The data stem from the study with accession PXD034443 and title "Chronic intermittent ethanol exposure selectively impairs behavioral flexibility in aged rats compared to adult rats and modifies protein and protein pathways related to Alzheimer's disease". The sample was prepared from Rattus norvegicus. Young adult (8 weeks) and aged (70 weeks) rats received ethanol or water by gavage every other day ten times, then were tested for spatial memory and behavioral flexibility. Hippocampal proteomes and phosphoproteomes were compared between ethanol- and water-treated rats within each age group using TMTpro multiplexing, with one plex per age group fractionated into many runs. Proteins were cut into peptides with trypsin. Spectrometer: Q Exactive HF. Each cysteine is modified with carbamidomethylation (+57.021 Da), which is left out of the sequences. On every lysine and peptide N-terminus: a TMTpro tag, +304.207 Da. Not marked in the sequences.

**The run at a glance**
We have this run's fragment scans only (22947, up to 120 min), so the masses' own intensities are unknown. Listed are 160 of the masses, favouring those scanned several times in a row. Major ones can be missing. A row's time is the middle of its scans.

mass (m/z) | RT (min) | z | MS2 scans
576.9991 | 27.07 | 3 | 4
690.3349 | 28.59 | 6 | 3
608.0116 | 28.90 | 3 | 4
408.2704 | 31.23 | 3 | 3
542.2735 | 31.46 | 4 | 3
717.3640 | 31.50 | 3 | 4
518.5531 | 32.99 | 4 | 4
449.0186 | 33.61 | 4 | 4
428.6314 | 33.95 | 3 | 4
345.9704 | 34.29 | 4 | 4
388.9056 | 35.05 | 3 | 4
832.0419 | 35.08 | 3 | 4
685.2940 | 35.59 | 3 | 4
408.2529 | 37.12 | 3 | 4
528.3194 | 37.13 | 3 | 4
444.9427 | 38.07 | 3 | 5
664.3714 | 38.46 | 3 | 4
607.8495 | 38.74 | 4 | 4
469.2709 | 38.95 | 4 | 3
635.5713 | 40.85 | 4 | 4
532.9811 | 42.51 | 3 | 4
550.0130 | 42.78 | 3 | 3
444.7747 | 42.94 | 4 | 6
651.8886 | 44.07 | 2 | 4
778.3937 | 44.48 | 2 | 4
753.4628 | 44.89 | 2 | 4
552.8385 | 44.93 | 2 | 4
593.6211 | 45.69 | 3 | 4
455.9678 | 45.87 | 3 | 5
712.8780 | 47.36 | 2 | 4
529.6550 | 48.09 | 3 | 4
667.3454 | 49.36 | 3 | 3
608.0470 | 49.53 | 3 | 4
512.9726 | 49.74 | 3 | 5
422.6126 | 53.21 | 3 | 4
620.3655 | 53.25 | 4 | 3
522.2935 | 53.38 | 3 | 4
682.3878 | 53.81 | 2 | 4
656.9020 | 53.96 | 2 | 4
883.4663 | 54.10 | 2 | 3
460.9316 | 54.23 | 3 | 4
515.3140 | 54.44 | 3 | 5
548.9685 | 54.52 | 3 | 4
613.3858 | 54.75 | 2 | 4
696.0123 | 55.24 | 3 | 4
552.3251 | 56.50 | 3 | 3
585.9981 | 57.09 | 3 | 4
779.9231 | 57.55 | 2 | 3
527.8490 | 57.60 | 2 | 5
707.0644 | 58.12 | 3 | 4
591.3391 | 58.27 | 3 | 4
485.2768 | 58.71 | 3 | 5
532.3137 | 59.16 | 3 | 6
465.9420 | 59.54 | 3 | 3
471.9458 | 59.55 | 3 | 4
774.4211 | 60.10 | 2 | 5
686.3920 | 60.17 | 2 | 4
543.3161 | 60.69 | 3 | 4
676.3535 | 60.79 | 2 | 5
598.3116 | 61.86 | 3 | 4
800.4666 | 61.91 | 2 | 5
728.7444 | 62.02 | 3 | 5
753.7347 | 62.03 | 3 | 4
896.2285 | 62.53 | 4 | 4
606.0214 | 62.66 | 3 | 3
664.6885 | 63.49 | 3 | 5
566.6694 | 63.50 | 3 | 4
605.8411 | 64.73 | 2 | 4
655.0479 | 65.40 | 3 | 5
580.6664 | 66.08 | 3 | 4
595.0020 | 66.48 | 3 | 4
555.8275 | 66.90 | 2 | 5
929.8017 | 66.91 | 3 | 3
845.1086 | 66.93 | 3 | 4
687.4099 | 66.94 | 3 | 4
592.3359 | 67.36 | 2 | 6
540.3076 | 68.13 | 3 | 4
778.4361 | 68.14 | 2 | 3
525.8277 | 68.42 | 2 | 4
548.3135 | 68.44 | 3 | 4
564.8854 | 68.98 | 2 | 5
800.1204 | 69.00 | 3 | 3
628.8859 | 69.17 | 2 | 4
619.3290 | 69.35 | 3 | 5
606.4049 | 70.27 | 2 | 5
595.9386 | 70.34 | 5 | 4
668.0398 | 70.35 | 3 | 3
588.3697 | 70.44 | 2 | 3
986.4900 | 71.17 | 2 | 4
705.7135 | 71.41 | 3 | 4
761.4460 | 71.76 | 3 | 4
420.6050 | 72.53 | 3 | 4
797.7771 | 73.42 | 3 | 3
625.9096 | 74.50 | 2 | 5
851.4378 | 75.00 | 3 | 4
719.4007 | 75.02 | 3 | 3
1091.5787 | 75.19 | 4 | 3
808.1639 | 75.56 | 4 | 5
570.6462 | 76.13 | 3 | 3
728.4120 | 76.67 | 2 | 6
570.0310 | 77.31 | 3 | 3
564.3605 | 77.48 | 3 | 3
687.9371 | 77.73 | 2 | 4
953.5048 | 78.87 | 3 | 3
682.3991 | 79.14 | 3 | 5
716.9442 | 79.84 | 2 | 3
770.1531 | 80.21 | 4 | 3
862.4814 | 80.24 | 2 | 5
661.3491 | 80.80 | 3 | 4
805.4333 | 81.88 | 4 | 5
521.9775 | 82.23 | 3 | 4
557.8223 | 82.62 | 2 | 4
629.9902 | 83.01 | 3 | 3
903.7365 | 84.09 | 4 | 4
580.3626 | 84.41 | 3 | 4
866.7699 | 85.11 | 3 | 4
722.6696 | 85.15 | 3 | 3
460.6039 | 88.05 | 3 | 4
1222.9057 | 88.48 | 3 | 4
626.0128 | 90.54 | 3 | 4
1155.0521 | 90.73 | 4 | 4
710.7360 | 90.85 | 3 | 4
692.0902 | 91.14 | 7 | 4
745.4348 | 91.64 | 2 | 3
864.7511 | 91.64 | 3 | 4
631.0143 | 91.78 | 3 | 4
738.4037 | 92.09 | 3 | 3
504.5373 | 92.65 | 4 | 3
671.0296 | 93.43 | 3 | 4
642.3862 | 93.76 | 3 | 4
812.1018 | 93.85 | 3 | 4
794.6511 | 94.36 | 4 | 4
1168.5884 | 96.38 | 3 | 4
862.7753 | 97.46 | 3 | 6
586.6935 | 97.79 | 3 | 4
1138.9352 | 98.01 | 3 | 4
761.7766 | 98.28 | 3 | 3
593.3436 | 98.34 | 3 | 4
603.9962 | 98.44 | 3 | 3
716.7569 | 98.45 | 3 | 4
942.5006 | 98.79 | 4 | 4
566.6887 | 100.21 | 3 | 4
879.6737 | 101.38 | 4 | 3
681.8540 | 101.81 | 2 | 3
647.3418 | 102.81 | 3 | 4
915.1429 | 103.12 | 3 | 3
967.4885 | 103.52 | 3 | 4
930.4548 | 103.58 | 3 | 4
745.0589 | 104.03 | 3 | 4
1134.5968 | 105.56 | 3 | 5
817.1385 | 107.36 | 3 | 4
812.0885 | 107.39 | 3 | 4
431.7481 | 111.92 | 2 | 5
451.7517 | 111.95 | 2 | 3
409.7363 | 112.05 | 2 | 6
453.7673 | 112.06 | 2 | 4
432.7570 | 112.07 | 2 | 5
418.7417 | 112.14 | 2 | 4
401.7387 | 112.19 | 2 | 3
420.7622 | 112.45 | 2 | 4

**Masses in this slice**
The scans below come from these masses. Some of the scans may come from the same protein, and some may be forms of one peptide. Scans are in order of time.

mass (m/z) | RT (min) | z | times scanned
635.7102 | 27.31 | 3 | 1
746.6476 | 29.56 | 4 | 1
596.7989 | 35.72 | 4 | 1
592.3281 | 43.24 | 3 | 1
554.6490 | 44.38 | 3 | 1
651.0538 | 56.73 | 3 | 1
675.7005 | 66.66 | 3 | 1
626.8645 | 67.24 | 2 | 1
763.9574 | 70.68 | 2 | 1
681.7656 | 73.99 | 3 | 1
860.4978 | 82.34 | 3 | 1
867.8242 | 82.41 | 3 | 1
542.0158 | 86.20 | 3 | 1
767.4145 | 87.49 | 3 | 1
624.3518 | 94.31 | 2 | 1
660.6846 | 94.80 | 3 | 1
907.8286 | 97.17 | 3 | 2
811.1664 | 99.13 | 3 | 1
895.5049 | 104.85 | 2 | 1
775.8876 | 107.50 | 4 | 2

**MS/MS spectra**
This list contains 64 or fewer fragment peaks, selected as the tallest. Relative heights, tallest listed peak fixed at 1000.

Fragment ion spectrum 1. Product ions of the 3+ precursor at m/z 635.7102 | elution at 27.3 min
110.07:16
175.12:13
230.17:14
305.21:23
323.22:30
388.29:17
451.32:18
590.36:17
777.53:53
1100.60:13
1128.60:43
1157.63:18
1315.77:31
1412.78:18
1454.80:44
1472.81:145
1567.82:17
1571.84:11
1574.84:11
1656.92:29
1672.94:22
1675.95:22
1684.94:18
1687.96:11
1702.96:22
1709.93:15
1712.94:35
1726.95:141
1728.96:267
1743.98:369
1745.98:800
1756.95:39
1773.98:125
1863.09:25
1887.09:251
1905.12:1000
Suggested sequence: ERPSQPEGLRK
Certainty: 90%
Also possible: none
Ion assignments:
parent 1905.12
y4 777.53
b10 1454.80
b7 1128.60
y9 1315.77
tag ion 305.21
y1 451.32
b2 590.36
a7 1100.60

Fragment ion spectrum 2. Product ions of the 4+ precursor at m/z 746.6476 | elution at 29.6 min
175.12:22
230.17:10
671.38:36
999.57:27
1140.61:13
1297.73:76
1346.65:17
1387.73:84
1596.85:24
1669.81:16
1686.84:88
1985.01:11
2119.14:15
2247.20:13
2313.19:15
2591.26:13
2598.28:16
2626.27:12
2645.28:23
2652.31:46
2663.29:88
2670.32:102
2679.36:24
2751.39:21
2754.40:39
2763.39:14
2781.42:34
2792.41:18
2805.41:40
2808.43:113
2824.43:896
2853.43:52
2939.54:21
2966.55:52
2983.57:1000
Suggested sequence: GSSGGSGAKPSDTASEATRPATLNR
Certainty: 90%
Also possible: none
Ion assignments:
parent 2983.57
y16 1686.84
y13 1387.73
b9 1297.73
y6 671.38
y9 999.57
b12 1596.85
y1 175.12
b24-NH3 2792.41
y16-NH3 1669.81
y17 2119.14
b19 2313.19
y19 2247.20
b16 1985.01

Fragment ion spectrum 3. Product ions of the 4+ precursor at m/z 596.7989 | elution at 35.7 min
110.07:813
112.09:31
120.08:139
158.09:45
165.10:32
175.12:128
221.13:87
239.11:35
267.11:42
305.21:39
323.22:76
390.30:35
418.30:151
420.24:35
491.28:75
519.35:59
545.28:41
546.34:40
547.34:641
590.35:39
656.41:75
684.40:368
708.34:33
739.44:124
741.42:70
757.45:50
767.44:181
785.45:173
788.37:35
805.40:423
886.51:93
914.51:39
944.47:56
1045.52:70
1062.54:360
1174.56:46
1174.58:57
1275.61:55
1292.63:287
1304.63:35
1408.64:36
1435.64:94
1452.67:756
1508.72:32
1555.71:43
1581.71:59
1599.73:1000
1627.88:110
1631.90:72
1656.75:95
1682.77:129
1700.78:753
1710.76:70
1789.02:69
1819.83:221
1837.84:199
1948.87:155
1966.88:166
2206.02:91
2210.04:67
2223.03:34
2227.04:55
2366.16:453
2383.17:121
Suggested sequence: LEHTFCTETRPYNQGAR
Certainty: 99%
Also possible: none
Ion assignments:
y13 1599.73
immonium H 110.07
y12 1452.67
y14 1700.78
b2 547.34
y7 805.40
b3 684.40
y9 1062.54
y11 1292.63
y15-H2O 1819.83
y15 1837.84
b4-H2O 767.44
b4 785.45
y16 1966.88
y16-H2O 1948.87
b1 418.30
immonium F 120.08
y14-H2O 1682.77
y1 175.12
y12-NH3 1435.64
a3 656.41
y9-NH3 1045.52
a2 519.35
y13-H2O 1581.71
y8-NH3 944.47
y11-NH3 1275.61
a4 757.45
y10-NH3 1174.56
y1-NH3 158.09
int EH 267.11
y5 545.28
tag ion 305.21
b5-H2O 914.51
a1 390.30
b8-H2O 1304.63
y7-NH3 788.37
int HT 239.11
y6 708.34
immonium R-NH3 112.09

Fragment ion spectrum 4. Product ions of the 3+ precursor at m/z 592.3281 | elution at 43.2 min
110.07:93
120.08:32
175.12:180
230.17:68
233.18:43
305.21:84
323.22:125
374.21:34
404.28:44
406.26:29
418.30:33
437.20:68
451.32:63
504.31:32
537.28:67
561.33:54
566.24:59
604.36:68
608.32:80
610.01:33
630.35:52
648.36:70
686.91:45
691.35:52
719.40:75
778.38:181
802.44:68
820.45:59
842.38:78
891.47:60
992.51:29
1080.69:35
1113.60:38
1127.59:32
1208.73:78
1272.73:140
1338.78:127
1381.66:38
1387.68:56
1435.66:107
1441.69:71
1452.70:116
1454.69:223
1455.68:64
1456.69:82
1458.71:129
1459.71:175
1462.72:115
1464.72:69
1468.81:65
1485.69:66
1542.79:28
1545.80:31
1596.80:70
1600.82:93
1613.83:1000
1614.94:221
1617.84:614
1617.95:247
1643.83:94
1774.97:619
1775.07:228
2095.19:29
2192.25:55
Suggested sequence: TLEKEEMMR
Certainty: 90%
Also possible: none
Ion assignments:
parent 1774.97
y1 175.12
b6 1338.78
tag ion 305.21
y3 437.20
y4 566.24
b4 1080.69
y6 1127.59
b1 406.26

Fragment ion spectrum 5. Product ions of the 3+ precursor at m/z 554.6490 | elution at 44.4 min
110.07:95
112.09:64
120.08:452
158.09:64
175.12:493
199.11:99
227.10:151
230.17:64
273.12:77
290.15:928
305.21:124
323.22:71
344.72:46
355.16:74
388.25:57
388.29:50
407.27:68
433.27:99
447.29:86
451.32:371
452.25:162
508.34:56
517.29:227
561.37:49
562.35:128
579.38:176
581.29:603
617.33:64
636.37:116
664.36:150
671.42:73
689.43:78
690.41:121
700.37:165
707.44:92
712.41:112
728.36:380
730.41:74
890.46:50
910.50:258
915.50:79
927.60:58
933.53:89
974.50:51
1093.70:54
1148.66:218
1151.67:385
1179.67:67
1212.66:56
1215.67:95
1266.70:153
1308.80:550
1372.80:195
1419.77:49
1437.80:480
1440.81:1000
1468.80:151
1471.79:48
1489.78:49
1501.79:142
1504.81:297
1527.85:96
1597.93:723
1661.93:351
Suggested sequence: QVRPM[Oxidation]LLVDDR
Certainty: 99%
Also possible: none
Ion assignments:
y2 290.15
b9-CH4SO 1308.80
y1 175.12
parent 1661.93
y8-CH4SO 910.50
b9 1372.80
tag ion 305.21
b1 433.27
b5-NH3 915.50
y2-NH3 273.12
y6 730.41
b3-NH3 671.42
y1-NH3 158.09
y5 617.33
immonium R-NH3 112.09
y8 974.50
b3^2 344.72

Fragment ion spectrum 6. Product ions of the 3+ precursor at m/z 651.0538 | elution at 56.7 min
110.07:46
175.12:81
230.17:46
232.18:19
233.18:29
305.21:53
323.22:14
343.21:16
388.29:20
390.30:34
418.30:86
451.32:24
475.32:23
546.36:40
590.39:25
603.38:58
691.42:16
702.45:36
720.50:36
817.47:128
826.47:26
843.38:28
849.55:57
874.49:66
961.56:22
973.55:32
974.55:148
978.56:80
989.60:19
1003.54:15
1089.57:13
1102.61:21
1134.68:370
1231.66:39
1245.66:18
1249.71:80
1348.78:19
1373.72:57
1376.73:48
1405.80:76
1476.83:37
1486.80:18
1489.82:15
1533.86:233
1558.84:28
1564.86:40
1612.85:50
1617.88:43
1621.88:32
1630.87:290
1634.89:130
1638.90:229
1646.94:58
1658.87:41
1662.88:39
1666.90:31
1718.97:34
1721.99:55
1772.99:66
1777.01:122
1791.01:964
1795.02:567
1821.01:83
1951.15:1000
Suggested sequence: LGAGVDGVEEIKR
Certainty: 99%
Also possible: none
Ion assignments:
parent 1951.15
y7 1134.68
y12 1533.86
b6 817.47
b1 418.30
y1 175.12
y8 1249.71
y10 1405.80
b7 874.49
b4 603.38
y4 849.55
tag ion 305.21
b3 546.36
b10 1231.66
y11 1476.83
b5 702.45
y3 720.50
a1 390.30
y2-NH3 590.39
b2 475.32
y5-NH3 961.56
b9 1102.61
y9 1348.78

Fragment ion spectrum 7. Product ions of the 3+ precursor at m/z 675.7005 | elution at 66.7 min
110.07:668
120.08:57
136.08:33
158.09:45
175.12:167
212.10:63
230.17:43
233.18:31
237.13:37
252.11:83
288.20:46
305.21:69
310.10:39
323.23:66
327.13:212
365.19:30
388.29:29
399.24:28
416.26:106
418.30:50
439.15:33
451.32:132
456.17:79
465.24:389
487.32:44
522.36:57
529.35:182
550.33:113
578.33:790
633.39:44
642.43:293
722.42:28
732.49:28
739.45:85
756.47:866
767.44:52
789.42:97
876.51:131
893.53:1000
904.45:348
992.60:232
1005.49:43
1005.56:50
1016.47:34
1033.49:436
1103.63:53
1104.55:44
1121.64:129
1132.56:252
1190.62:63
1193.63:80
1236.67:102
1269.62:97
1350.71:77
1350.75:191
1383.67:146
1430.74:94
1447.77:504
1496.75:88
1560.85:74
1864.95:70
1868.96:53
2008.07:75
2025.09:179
Suggested sequence: CLPNDEVHNLIQLR
Certainty: 99%
Also possible: none
Ion assignments:
y7 893.53
y6 756.47
b2 578.33
immonium H 110.07
y12 1447.77
b6 1033.49
b1 465.24
b5 904.45
y5 642.43
b7 1132.56
y8 992.60
int PND 327.13
y4 529.35
parent 2025.09
y1 175.12
b9 1383.67
y7-NH3 876.51
y9 1121.64
a2 550.33
y3 416.26
y10 1236.67
b4 789.42
b8 1269.62
y12-NH3 1430.74
b10 1496.75
y6-NH3 739.45
int HN 252.11
int PNDE 456.17
y11 1350.71
y13 1560.85
tag ion 305.21
int PN 212.10
y9-H2O 1103.63
y2 288.20
y1-NH3 158.09
int VH 237.13
b6-NH3 1016.47
int HNL 365.19
y3-NH3 399.24

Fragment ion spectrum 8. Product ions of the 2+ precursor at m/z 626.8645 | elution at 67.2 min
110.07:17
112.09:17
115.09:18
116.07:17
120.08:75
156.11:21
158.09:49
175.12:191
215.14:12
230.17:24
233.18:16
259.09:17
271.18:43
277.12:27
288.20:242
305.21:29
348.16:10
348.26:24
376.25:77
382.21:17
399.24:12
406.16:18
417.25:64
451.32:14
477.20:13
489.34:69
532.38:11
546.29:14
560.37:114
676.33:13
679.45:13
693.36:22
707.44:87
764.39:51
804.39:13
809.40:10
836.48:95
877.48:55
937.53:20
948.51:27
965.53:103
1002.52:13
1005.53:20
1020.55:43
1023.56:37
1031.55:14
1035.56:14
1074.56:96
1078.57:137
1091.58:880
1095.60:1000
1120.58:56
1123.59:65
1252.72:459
Suggested sequence: ALAFEELR
Certainty: 99%
Also possible: none
Ion assignments:
parent 1252.72
y2 288.20
y1 175.12
b3 560.37
b6 965.53
b5 836.48
b4 707.44
b1 376.25
immonium F 120.08
b2 489.34
y3 417.25
y7 877.48
y6 764.39
y1-NH3 158.09
y2-NH3 271.18
tag ion 305.21
a1 348.26
y5 693.36
a6 937.53
int FEE 406.16
immonium R-NH3 112.09
y4 546.29
y5-NH3 676.33
a4 679.45
int AFEE 477.20
y3-H2O 399.24
a3 532.38
int AFE 348.16

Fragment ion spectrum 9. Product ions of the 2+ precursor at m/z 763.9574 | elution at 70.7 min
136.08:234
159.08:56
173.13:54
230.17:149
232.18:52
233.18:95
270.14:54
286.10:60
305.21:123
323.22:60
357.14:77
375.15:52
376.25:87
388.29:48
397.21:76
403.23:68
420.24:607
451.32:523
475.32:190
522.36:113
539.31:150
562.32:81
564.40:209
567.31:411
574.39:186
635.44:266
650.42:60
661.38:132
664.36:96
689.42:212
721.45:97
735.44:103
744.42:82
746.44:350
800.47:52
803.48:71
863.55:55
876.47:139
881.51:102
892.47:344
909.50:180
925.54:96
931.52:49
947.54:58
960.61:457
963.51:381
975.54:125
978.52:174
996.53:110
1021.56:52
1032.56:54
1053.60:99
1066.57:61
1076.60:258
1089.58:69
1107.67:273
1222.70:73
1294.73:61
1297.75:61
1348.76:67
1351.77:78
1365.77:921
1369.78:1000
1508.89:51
Suggested sequence: DFPVEAIK
Certainty: 99%
Also possible: none
Ion assignments:
b1 420.24
y1 451.32
y6 960.61
b2 567.31
b6 963.51
b5 892.47
y7 1107.67
y3 635.44
b7 1076.60
y2 564.40
a2 539.31
tag ion 305.21
b3 664.36
int PVEA 397.21
y5 863.55

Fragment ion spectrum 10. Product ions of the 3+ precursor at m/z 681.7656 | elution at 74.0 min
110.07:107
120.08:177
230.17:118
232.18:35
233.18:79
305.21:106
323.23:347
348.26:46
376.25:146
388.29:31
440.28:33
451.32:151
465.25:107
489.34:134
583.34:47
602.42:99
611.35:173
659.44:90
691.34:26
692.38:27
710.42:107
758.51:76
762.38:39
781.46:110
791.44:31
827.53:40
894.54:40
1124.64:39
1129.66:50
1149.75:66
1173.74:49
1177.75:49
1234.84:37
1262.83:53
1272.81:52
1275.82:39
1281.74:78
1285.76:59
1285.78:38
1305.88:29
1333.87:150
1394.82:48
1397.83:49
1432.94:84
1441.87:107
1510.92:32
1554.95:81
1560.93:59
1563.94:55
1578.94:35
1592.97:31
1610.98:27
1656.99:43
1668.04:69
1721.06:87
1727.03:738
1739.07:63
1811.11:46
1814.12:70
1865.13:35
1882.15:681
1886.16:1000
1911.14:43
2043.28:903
Suggested sequence: IALRPGPLELVEK
Certainty: 30%
Also possible: none
Ion assignments:
parent 2043.28
y1 451.32
b2 489.34
y10 1441.87
tag ion 305.21
b3 602.42
y11 1554.95
y9 1285.76
b12 1592.97

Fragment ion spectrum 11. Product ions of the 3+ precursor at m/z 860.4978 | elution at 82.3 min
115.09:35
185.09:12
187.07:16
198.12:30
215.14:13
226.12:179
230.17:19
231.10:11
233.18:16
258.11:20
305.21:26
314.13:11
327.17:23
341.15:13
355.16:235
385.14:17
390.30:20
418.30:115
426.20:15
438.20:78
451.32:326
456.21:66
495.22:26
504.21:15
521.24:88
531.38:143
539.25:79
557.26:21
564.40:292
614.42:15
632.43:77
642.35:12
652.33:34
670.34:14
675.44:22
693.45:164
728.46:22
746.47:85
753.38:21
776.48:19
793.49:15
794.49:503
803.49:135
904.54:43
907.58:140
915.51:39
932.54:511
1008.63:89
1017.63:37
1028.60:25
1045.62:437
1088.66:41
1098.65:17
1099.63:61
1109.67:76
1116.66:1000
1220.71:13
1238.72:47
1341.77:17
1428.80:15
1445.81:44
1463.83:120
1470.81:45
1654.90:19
Suggested sequence: IITNGELAPQETTITEIK
Certainty: 99%
Also possible: none
Ion assignments:
b8 1116.66
b6 932.54
y4 794.49
b7 1045.62
y1 451.32
y2 564.40
int PQE 355.16
int PQ 226.12
y3 693.45
b2 531.38
y5 907.58
b5 803.49
y10 1463.83
b1 418.30
y6 1008.63
b4 746.47
b3 632.43
y7 1109.67
int PQET 456.21
b8-NH3 1099.63
y8 1238.72
b11 1470.81
y10-H2O 1445.81
a6 904.54
a8 1088.66
b6-NH3 915.51
a7 1017.63
int PQ-CO 198.12
tag ion 305.21
b7-NH3 1028.60
b4-H2O 728.46
y3-H2O 675.44
int PQETT 557.26
a1 390.30
int QE 258.11
y4-H2O 776.48
b13-H2O 1654.90
b8-H2O 1098.65
b10 1341.77
int GE 187.07
b3-H2O 614.42
int APQE 426.20
int PQETTI 670.34
int IT 215.14
y8-H2O 1220.71
int ET 231.10

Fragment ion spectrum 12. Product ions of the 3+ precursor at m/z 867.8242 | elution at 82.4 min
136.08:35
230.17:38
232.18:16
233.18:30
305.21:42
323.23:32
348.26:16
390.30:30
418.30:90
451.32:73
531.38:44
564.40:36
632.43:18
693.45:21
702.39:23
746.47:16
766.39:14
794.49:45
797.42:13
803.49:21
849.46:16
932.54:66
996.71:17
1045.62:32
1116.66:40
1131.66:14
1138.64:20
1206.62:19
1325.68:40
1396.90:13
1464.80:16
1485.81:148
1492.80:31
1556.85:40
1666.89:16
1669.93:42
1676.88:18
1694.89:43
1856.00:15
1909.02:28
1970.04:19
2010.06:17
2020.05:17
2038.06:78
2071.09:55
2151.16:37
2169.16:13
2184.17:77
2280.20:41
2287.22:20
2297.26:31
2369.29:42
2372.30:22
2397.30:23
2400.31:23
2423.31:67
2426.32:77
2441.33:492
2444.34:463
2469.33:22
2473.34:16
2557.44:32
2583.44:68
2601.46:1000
Relative to scan 11, the neutral mass is about 21.98 Da heavier. Recurring here: that scan's b5, b6, b7, b8, y1, y2, y3 and y4. Moved by the same mass: that scan's b11 to 1492.80, y10 to 1485.81.
Suggested sequence: IITNGELAPQETTITEIK and a sodium ion in place of a proton (+21.982 Da), position not fixed by the fragments
Certainty: 90%
Also possible: none
Ion assignments:
parent 2601.46
y10 1485.81
b1 418.30
b16 2038.06
y17 2184.17
y1 451.32
b6 932.54
y16 2071.09
y4 794.49
b2 531.38
b13 1694.89
y12 1669.93
tag ion 305.21
b8 1116.66
y11 1556.85
b17 2151.16
y2 564.40
b7 1045.62
b11 1492.80
a1 390.30
b15 1909.02
y3 693.45
b5 803.49
y15 1970.04
b3 632.43
b13-H2O 1676.88
b16-H2O 2020.05
a16 2010.06
a13 1666.89
a11 1464.80
b4 746.47
y14 1856.00

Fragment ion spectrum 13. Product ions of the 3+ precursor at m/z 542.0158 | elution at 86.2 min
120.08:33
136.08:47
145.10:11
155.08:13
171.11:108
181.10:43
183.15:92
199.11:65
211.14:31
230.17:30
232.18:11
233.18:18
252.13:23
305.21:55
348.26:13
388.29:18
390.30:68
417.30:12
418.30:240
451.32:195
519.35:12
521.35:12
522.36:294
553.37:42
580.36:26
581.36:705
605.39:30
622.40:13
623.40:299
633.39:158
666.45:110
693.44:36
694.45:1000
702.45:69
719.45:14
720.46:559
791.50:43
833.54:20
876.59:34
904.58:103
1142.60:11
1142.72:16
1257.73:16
Suggested sequence: IYIPLPTAK
Certainty: 99%
Also possible: none
Ion assignments:
b3 694.45
b2 581.36
y4 720.46
y3 623.40
y2 522.36
b1 418.30
y1 451.32
a3 666.45
int PT-CO 171.11
b5 904.58
int IP-CO 183.15
y4-H2O 702.45
a1 390.30
int PT 199.11
tag ion 305.21
immonium Y 136.08
int PT-H2O 181.10
b4 791.50
a2 553.37
a5 876.59
int IP 211.14
y3-H2O 605.39
y5 833.54

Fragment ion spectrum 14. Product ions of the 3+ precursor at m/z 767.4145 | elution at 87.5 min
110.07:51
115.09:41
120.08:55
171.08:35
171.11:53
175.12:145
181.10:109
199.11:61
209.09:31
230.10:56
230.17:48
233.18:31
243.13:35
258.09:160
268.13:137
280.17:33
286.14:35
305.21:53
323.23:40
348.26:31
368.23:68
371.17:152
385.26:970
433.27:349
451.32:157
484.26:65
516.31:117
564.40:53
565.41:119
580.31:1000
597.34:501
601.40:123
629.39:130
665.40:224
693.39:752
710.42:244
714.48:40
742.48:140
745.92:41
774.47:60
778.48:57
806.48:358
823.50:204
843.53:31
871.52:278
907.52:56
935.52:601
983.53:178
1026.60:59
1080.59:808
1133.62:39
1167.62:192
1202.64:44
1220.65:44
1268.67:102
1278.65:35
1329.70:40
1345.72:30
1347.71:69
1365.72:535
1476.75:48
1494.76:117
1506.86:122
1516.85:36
Suggested sequence: QM[Oxidation]IIEPTSPCLLPDPLR
Certainty: 99%
Also possible: none
Ion assignments:
b2 580.31
y3 385.26
y9 1080.59
b3 693.39
b5 935.52
y12 1365.72
y5 597.34
b4 806.48
b1 433.27
b5-CH4SO 871.52
y6 710.42
a3 665.40
y7 823.50
y10 1167.62
y8 983.53
int PC 258.09
int PCL 371.17
y1 175.12
b4-CH4SO 742.48
int PTS-H2O 268.13
b3-CH4SO 629.39
b2-CH4SO 516.31
y13 1494.76
int PT-H2O 181.10
y11 1268.67
y12-H2O 1347.71
y3-NH3 368.23
int PCLL 484.26
int PT 199.11
a4 778.48
a5 907.52
int PC-CO 230.10
tag ion 305.21
int PT-CO 171.11
y13-H2O 1476.75
b8 1220.65
b8-H2O 1202.64
b7 1133.62
int IE 243.13
int PTS 286.14

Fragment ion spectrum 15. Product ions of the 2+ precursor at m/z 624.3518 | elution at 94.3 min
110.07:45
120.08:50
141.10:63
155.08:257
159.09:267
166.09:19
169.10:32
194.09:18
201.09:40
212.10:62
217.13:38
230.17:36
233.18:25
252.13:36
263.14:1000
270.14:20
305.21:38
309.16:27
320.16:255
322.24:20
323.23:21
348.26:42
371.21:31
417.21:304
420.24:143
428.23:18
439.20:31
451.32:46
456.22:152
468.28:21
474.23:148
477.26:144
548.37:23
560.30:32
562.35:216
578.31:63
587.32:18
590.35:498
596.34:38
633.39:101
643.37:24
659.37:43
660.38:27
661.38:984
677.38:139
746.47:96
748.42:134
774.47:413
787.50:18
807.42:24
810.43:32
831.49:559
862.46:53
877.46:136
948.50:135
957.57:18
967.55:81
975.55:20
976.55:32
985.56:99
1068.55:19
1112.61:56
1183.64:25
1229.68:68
Suggested sequence: DGLALGPGPF
Certainty: 99%
Also possible: none
Ion assignments:
y2 263.14
b4 661.38
b6 831.49
b3 590.35
b5 774.47
y4 417.21
int GP 155.08
y3 320.16
a3 562.35
y5 474.23
b2 477.26
b1 420.24
a4 633.39
b8 985.56
a5 746.47
b8-H2O 967.55
int GPG 212.10
immonium F 120.08
tag ion 305.21
int PGP 252.13
int GPGP 309.16
b4-H2O 643.37
y1 166.09
a8 957.57
y6 587.32

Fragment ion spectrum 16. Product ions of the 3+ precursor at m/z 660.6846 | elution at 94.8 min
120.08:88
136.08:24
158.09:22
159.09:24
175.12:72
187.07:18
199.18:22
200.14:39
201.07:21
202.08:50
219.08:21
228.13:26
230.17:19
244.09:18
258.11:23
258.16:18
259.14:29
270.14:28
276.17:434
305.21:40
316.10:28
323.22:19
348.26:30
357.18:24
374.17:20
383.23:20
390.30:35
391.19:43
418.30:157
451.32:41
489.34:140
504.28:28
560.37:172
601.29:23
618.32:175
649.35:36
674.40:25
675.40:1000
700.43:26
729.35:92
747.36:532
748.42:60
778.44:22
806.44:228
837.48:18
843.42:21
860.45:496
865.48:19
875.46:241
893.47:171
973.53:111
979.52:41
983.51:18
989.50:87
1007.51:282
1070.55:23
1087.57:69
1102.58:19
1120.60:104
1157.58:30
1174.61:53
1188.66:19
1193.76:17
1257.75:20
Suggested sequence: IAADMSNLIENLDTR
Certainty: 99%
Also possible: none
Ion assignments:
b4 675.40
y6 747.36
y7 860.45
y2 276.17
b7 1007.51
b6-H2O 875.46
b5 806.44
y5 618.32
b3 560.37
b6 893.47
b1 418.30
b2 489.34
y8 973.53
b8 1120.60
y6-H2O 729.35
b7-H2O 989.50
y1 175.12
y9 1087.57
y10 1174.61
int SN 202.08
y3 391.19
a7 979.52
tag ion 305.21
int NL-CO 200.14
a1 390.30
y10-NH3 1157.58
y2-NH3 259.14
y4 504.28
int NL 228.13
int IEN 357.18
y9-NH3 1070.55
y5-NH3 601.29
int AAD 258.11
y1-NH3 158.09
a5 778.44
int MS 219.08
y7-NH3 843.42
int MS-H2O 201.07
y3-NH3 374.17
b8-H2O 1102.58
a6 865.48
int AD 187.07
y2-H2O 258.16
int EN 244.09

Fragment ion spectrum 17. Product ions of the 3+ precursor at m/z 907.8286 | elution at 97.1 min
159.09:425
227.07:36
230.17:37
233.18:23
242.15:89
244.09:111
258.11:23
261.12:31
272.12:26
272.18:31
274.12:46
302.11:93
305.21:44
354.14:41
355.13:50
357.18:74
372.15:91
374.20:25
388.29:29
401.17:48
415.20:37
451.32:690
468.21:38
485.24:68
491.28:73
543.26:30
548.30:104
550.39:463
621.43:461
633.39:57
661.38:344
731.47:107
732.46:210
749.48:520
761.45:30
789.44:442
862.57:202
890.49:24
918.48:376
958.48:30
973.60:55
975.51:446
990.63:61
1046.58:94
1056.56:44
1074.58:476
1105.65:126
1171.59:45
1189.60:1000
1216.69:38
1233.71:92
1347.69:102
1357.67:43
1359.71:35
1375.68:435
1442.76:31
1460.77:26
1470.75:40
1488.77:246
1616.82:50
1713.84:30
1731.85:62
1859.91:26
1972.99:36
Suggested sequence: GEGLQEGVDWLQDQIQAVK
Certainty: 99%
Also possible: none
Ion assignments:
b9 1189.60
y1 451.32
y4 749.48
b8 1074.58
y2 550.39
y3 621.43
b7 975.51
b5 789.44
b10 1375.68
immonium W 159.09
b6 918.48
b4 661.38
b11 1488.77
y4-NH3 732.46
y5 862.57
y7 1105.65
int QD 244.09
y4-H2O 731.47
b3 548.30
a10 1347.69
a8 1046.58
int DW 302.11
y8 1233.71
int QDQ 372.15
int LQ 242.15
int LQD 357.18
b2 491.28
int LQDQ 485.24
b13 1731.85
y6 990.63
a4 633.39
y6-NH3 973.60
b12 1616.82
int EGVD 401.17
int DW-CO 274.12
b9-H2O 1171.59
b8-H2O 1056.56
tag ion 305.21
b10-H2O 1357.67
b11-H2O 1470.75
y8-NH3 1216.69
int DWL 415.20
b15 1972.99
b7-NH3 958.48
a5 761.45
int DWLQ 543.26
b13-H2O 1713.84
a11 1460.77
b14 1859.91
int GVD 272.12
a6 890.49
int QE 258.11

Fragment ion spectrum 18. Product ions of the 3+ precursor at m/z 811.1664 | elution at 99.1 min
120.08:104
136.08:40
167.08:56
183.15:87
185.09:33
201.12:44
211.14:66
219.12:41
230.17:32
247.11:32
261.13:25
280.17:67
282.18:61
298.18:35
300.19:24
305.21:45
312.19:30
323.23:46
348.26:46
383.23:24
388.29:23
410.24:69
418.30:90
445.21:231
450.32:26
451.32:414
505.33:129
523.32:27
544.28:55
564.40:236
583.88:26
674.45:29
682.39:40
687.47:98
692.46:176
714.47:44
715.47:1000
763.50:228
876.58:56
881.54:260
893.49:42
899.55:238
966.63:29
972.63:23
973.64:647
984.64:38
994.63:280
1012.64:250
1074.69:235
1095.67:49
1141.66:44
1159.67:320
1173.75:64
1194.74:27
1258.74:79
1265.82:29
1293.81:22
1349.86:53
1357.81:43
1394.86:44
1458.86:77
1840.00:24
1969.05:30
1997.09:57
Suggested sequence: LSPLPSLM[Oxidation]VVTPLAQIK
Certainty: 99%
Also possible: none
Ion assignments:
b4 715.47
y6 973.64
y1 451.32
b8 1159.67
b7-H2O 994.63
b6-H2O 881.54
b7 1012.64
b6 899.55
y2 564.40
y7 1074.69
int PSLM[Oxidation] 445.21
y4 763.50
y3 692.46
b2 505.33
a4 687.47
b1 418.30
int PL-CO 183.15
b9 1258.74
b11 1458.86
int PLAQ 410.24
int SPL-H2O 280.17
int PL 211.14
y8 1173.75
int PLA 282.18
y5 876.58
int SP-H2O 167.08
int PSLM[Oxidation]V 544.28
b8-CH4SO 1095.67
tag ion 305.21
b11-CH4SO 1394.86
int SL 201.12
b8-H2O 1141.66
b10 1357.81
int M[Oxidation]V-CO 219.12
a7 984.64
int SPL 298.18
int SP 185.09
int M[Oxidation]V 247.11
y3-H2O 674.45
b9-CH4SO 1194.74
int PLAQI 523.32
int LM[Oxidation] 261.13
int TPLA 383.23
int VVT 300.19
b10-CH4SO 1293.81

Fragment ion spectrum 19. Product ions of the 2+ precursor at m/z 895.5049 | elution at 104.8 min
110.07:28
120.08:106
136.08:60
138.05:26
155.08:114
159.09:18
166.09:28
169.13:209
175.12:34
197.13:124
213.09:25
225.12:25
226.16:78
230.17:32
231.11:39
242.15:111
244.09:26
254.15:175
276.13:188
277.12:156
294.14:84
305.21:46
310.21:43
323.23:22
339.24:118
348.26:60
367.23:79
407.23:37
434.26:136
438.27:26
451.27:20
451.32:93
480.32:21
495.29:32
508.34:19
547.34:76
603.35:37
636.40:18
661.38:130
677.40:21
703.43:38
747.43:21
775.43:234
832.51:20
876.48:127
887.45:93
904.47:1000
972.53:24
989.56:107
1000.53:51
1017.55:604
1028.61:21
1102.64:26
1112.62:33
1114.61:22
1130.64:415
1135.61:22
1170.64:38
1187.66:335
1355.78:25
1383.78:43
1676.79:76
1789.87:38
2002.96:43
Suggested sequence: ELNNEILGPVIQF
Certainty: 99%
Also possible: none
Ion assignments:
b5 904.47
b6 1017.55
b7 1130.64
b8 1187.66
b4 775.43
int PV-CO 169.13
y2-H2O 276.13
int GPV 254.15
y2-NH3 277.12
b1 434.26
b3 661.38
a5 876.48
int PV 197.13
int GP 155.08
int IQ 242.15
a6 989.56
immonium F 120.08
b5-NH3 887.45
y2 294.14
int LGPV 367.23
b2 547.34
b6-NH3 1000.53
tag ion 305.21
int PVI 310.21
b10 1383.78
b8-NH3 1170.64
y5 603.35
y3 407.23
b7-H2O 1112.62
y1 166.09
a7 1102.64
int PVIQ 438.27
int NE 244.09
a10 1355.78
a4 747.43

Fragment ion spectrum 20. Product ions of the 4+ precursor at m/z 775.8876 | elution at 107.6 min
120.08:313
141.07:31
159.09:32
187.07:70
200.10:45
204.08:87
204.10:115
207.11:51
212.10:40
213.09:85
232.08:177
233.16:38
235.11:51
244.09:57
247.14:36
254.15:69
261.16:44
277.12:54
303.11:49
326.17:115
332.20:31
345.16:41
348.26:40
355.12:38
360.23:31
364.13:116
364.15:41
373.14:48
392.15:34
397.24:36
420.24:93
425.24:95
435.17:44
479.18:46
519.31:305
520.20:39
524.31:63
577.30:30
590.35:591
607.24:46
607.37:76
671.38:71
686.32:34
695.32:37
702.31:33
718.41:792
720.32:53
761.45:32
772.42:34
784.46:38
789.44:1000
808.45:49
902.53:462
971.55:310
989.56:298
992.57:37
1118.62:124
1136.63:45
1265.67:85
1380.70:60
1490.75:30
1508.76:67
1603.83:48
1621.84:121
Suggested sequence: DVAQALSFEDQICTPDLVVFLACAN
Certainty: 99%
Also possible: none
Ion assignments:
b5 789.44
b4 718.41
b3 590.35
b6 902.53
immonium F 120.08
b7-H2O 971.55
b2 519.31
b7 989.56
int AC 232.08
b8-H2O 1118.62
b12 1621.84
y3 364.13
y2 204.10
int PDL 326.17
int PDLV 425.24
b1 420.24
int AC-CO 204.08
int PD 213.09
b9 1265.67
int PDLVVF 671.38
y2-NH3 187.07
b11 1508.76
int PDLVV 524.31
b10 1380.70
int DQ 244.09
int FE 277.12
int SF-CO 207.11
int SF 235.11
int ACA 303.11
int EDQ 373.14
b12-H2O 1603.83
int SFED 479.18
b8 1136.63
int AQ 200.10
int FL 261.16
y4 435.17
int LAC 345.16
int SFE 364.15
int FEDQ 520.20
int FL-CO 233.16
int EDQ-H2O 355.12
y6 695.32
int VF 247.14
b5-NH3 772.42
int FED 392.15
a5 761.45
int VFL 360.23
int FLA 332.20
b11-H2O 1490.75

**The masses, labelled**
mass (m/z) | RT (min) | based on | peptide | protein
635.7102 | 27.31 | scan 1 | ERPSQPEGLRK | Eif4g1
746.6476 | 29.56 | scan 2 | GSSGGSGAKPSDTASEATRPATLNR | Eif4g1
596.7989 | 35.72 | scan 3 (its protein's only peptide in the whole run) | LEHTFCTETRPYNQGAR | Mri1 (rests on one peptide)
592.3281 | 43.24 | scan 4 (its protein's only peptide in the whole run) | TLEKEEMMR | Daam2 (rests on one peptide)
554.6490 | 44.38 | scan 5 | QVRPM[Oxidation]LLVDDR | Hdhd2
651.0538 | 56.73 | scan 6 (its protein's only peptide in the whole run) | LGAGVDGVEEIKR | Rps6ka2 (rests on one peptide)
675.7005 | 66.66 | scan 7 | CLPNDEVHNLIQLR | Pld1
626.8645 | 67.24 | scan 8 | ALAFEELR | Eif4g1
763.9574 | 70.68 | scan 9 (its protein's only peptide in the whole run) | DFPVEAIK | Pnn (rests on one peptide)
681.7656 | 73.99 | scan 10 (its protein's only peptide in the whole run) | IALRPGPLELVEK (only a guess) | Myocd, if the peptide is right (rests on one peptide)
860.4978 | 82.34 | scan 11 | IITNGELAPQETTITEIK | Ak5
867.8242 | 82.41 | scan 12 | IITNGELAPQETTITEIK and a sodium ion in place of a proton (+21.982 Da), position not fixed by the fragments | Ak5
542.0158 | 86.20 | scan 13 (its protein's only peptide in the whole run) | IYIPLPTAK | Katnal1 (rests on one peptide)
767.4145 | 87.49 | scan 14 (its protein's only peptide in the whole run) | QM[Oxidation]IIEPTSPCLLPDPLR | Timm50 (rests on one peptide)
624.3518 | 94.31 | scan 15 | DGLALGPGPF | Hdhd2
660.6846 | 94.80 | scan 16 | IAADMSNLIENLDTR | Pld1
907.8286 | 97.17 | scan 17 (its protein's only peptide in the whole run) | GEGLQEGVDWLQDQIQAVK | Arl6 (rests on one peptide)
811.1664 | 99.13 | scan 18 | LSPLPSLM[Oxidation]VVTPLAQIK | Bcas3
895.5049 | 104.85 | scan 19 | ELNNEILGPVIQF | Nlgn1
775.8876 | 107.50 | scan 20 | DVAQALSFEDQICTPDLVVFLACAN | Ak5

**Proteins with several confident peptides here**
- Scans 1, 2 and 8: 3 peptides of Eukaryotic translation initiation factor 4 gamma 1 (Eif4g1, D3ZU13). These scans cover residues 1099-1123, 1197-1207 and 1436-1443 of its 1599 residues.
- Scans 5 and 15: 2 peptides of Haloacid dehalogenase-like hydrolase domain-containing protein 2 (Hdhd2, Q6AYR6). These scans cover residues 87-97 and 153-162 of its 259 residues.
- Scans 7 and 16: 2 peptides of Phospholipase D1 (Pld1, P70496). These scans cover residues 17-31 and 1004-1017 of its 1074 residues.
- Scans 11, 12 and 20: 2 peptides of Adenylate kinase 5 (Ak5, A0A8I6GL77). These scans cover residues 242-259 and 279-303 of its 618 residues.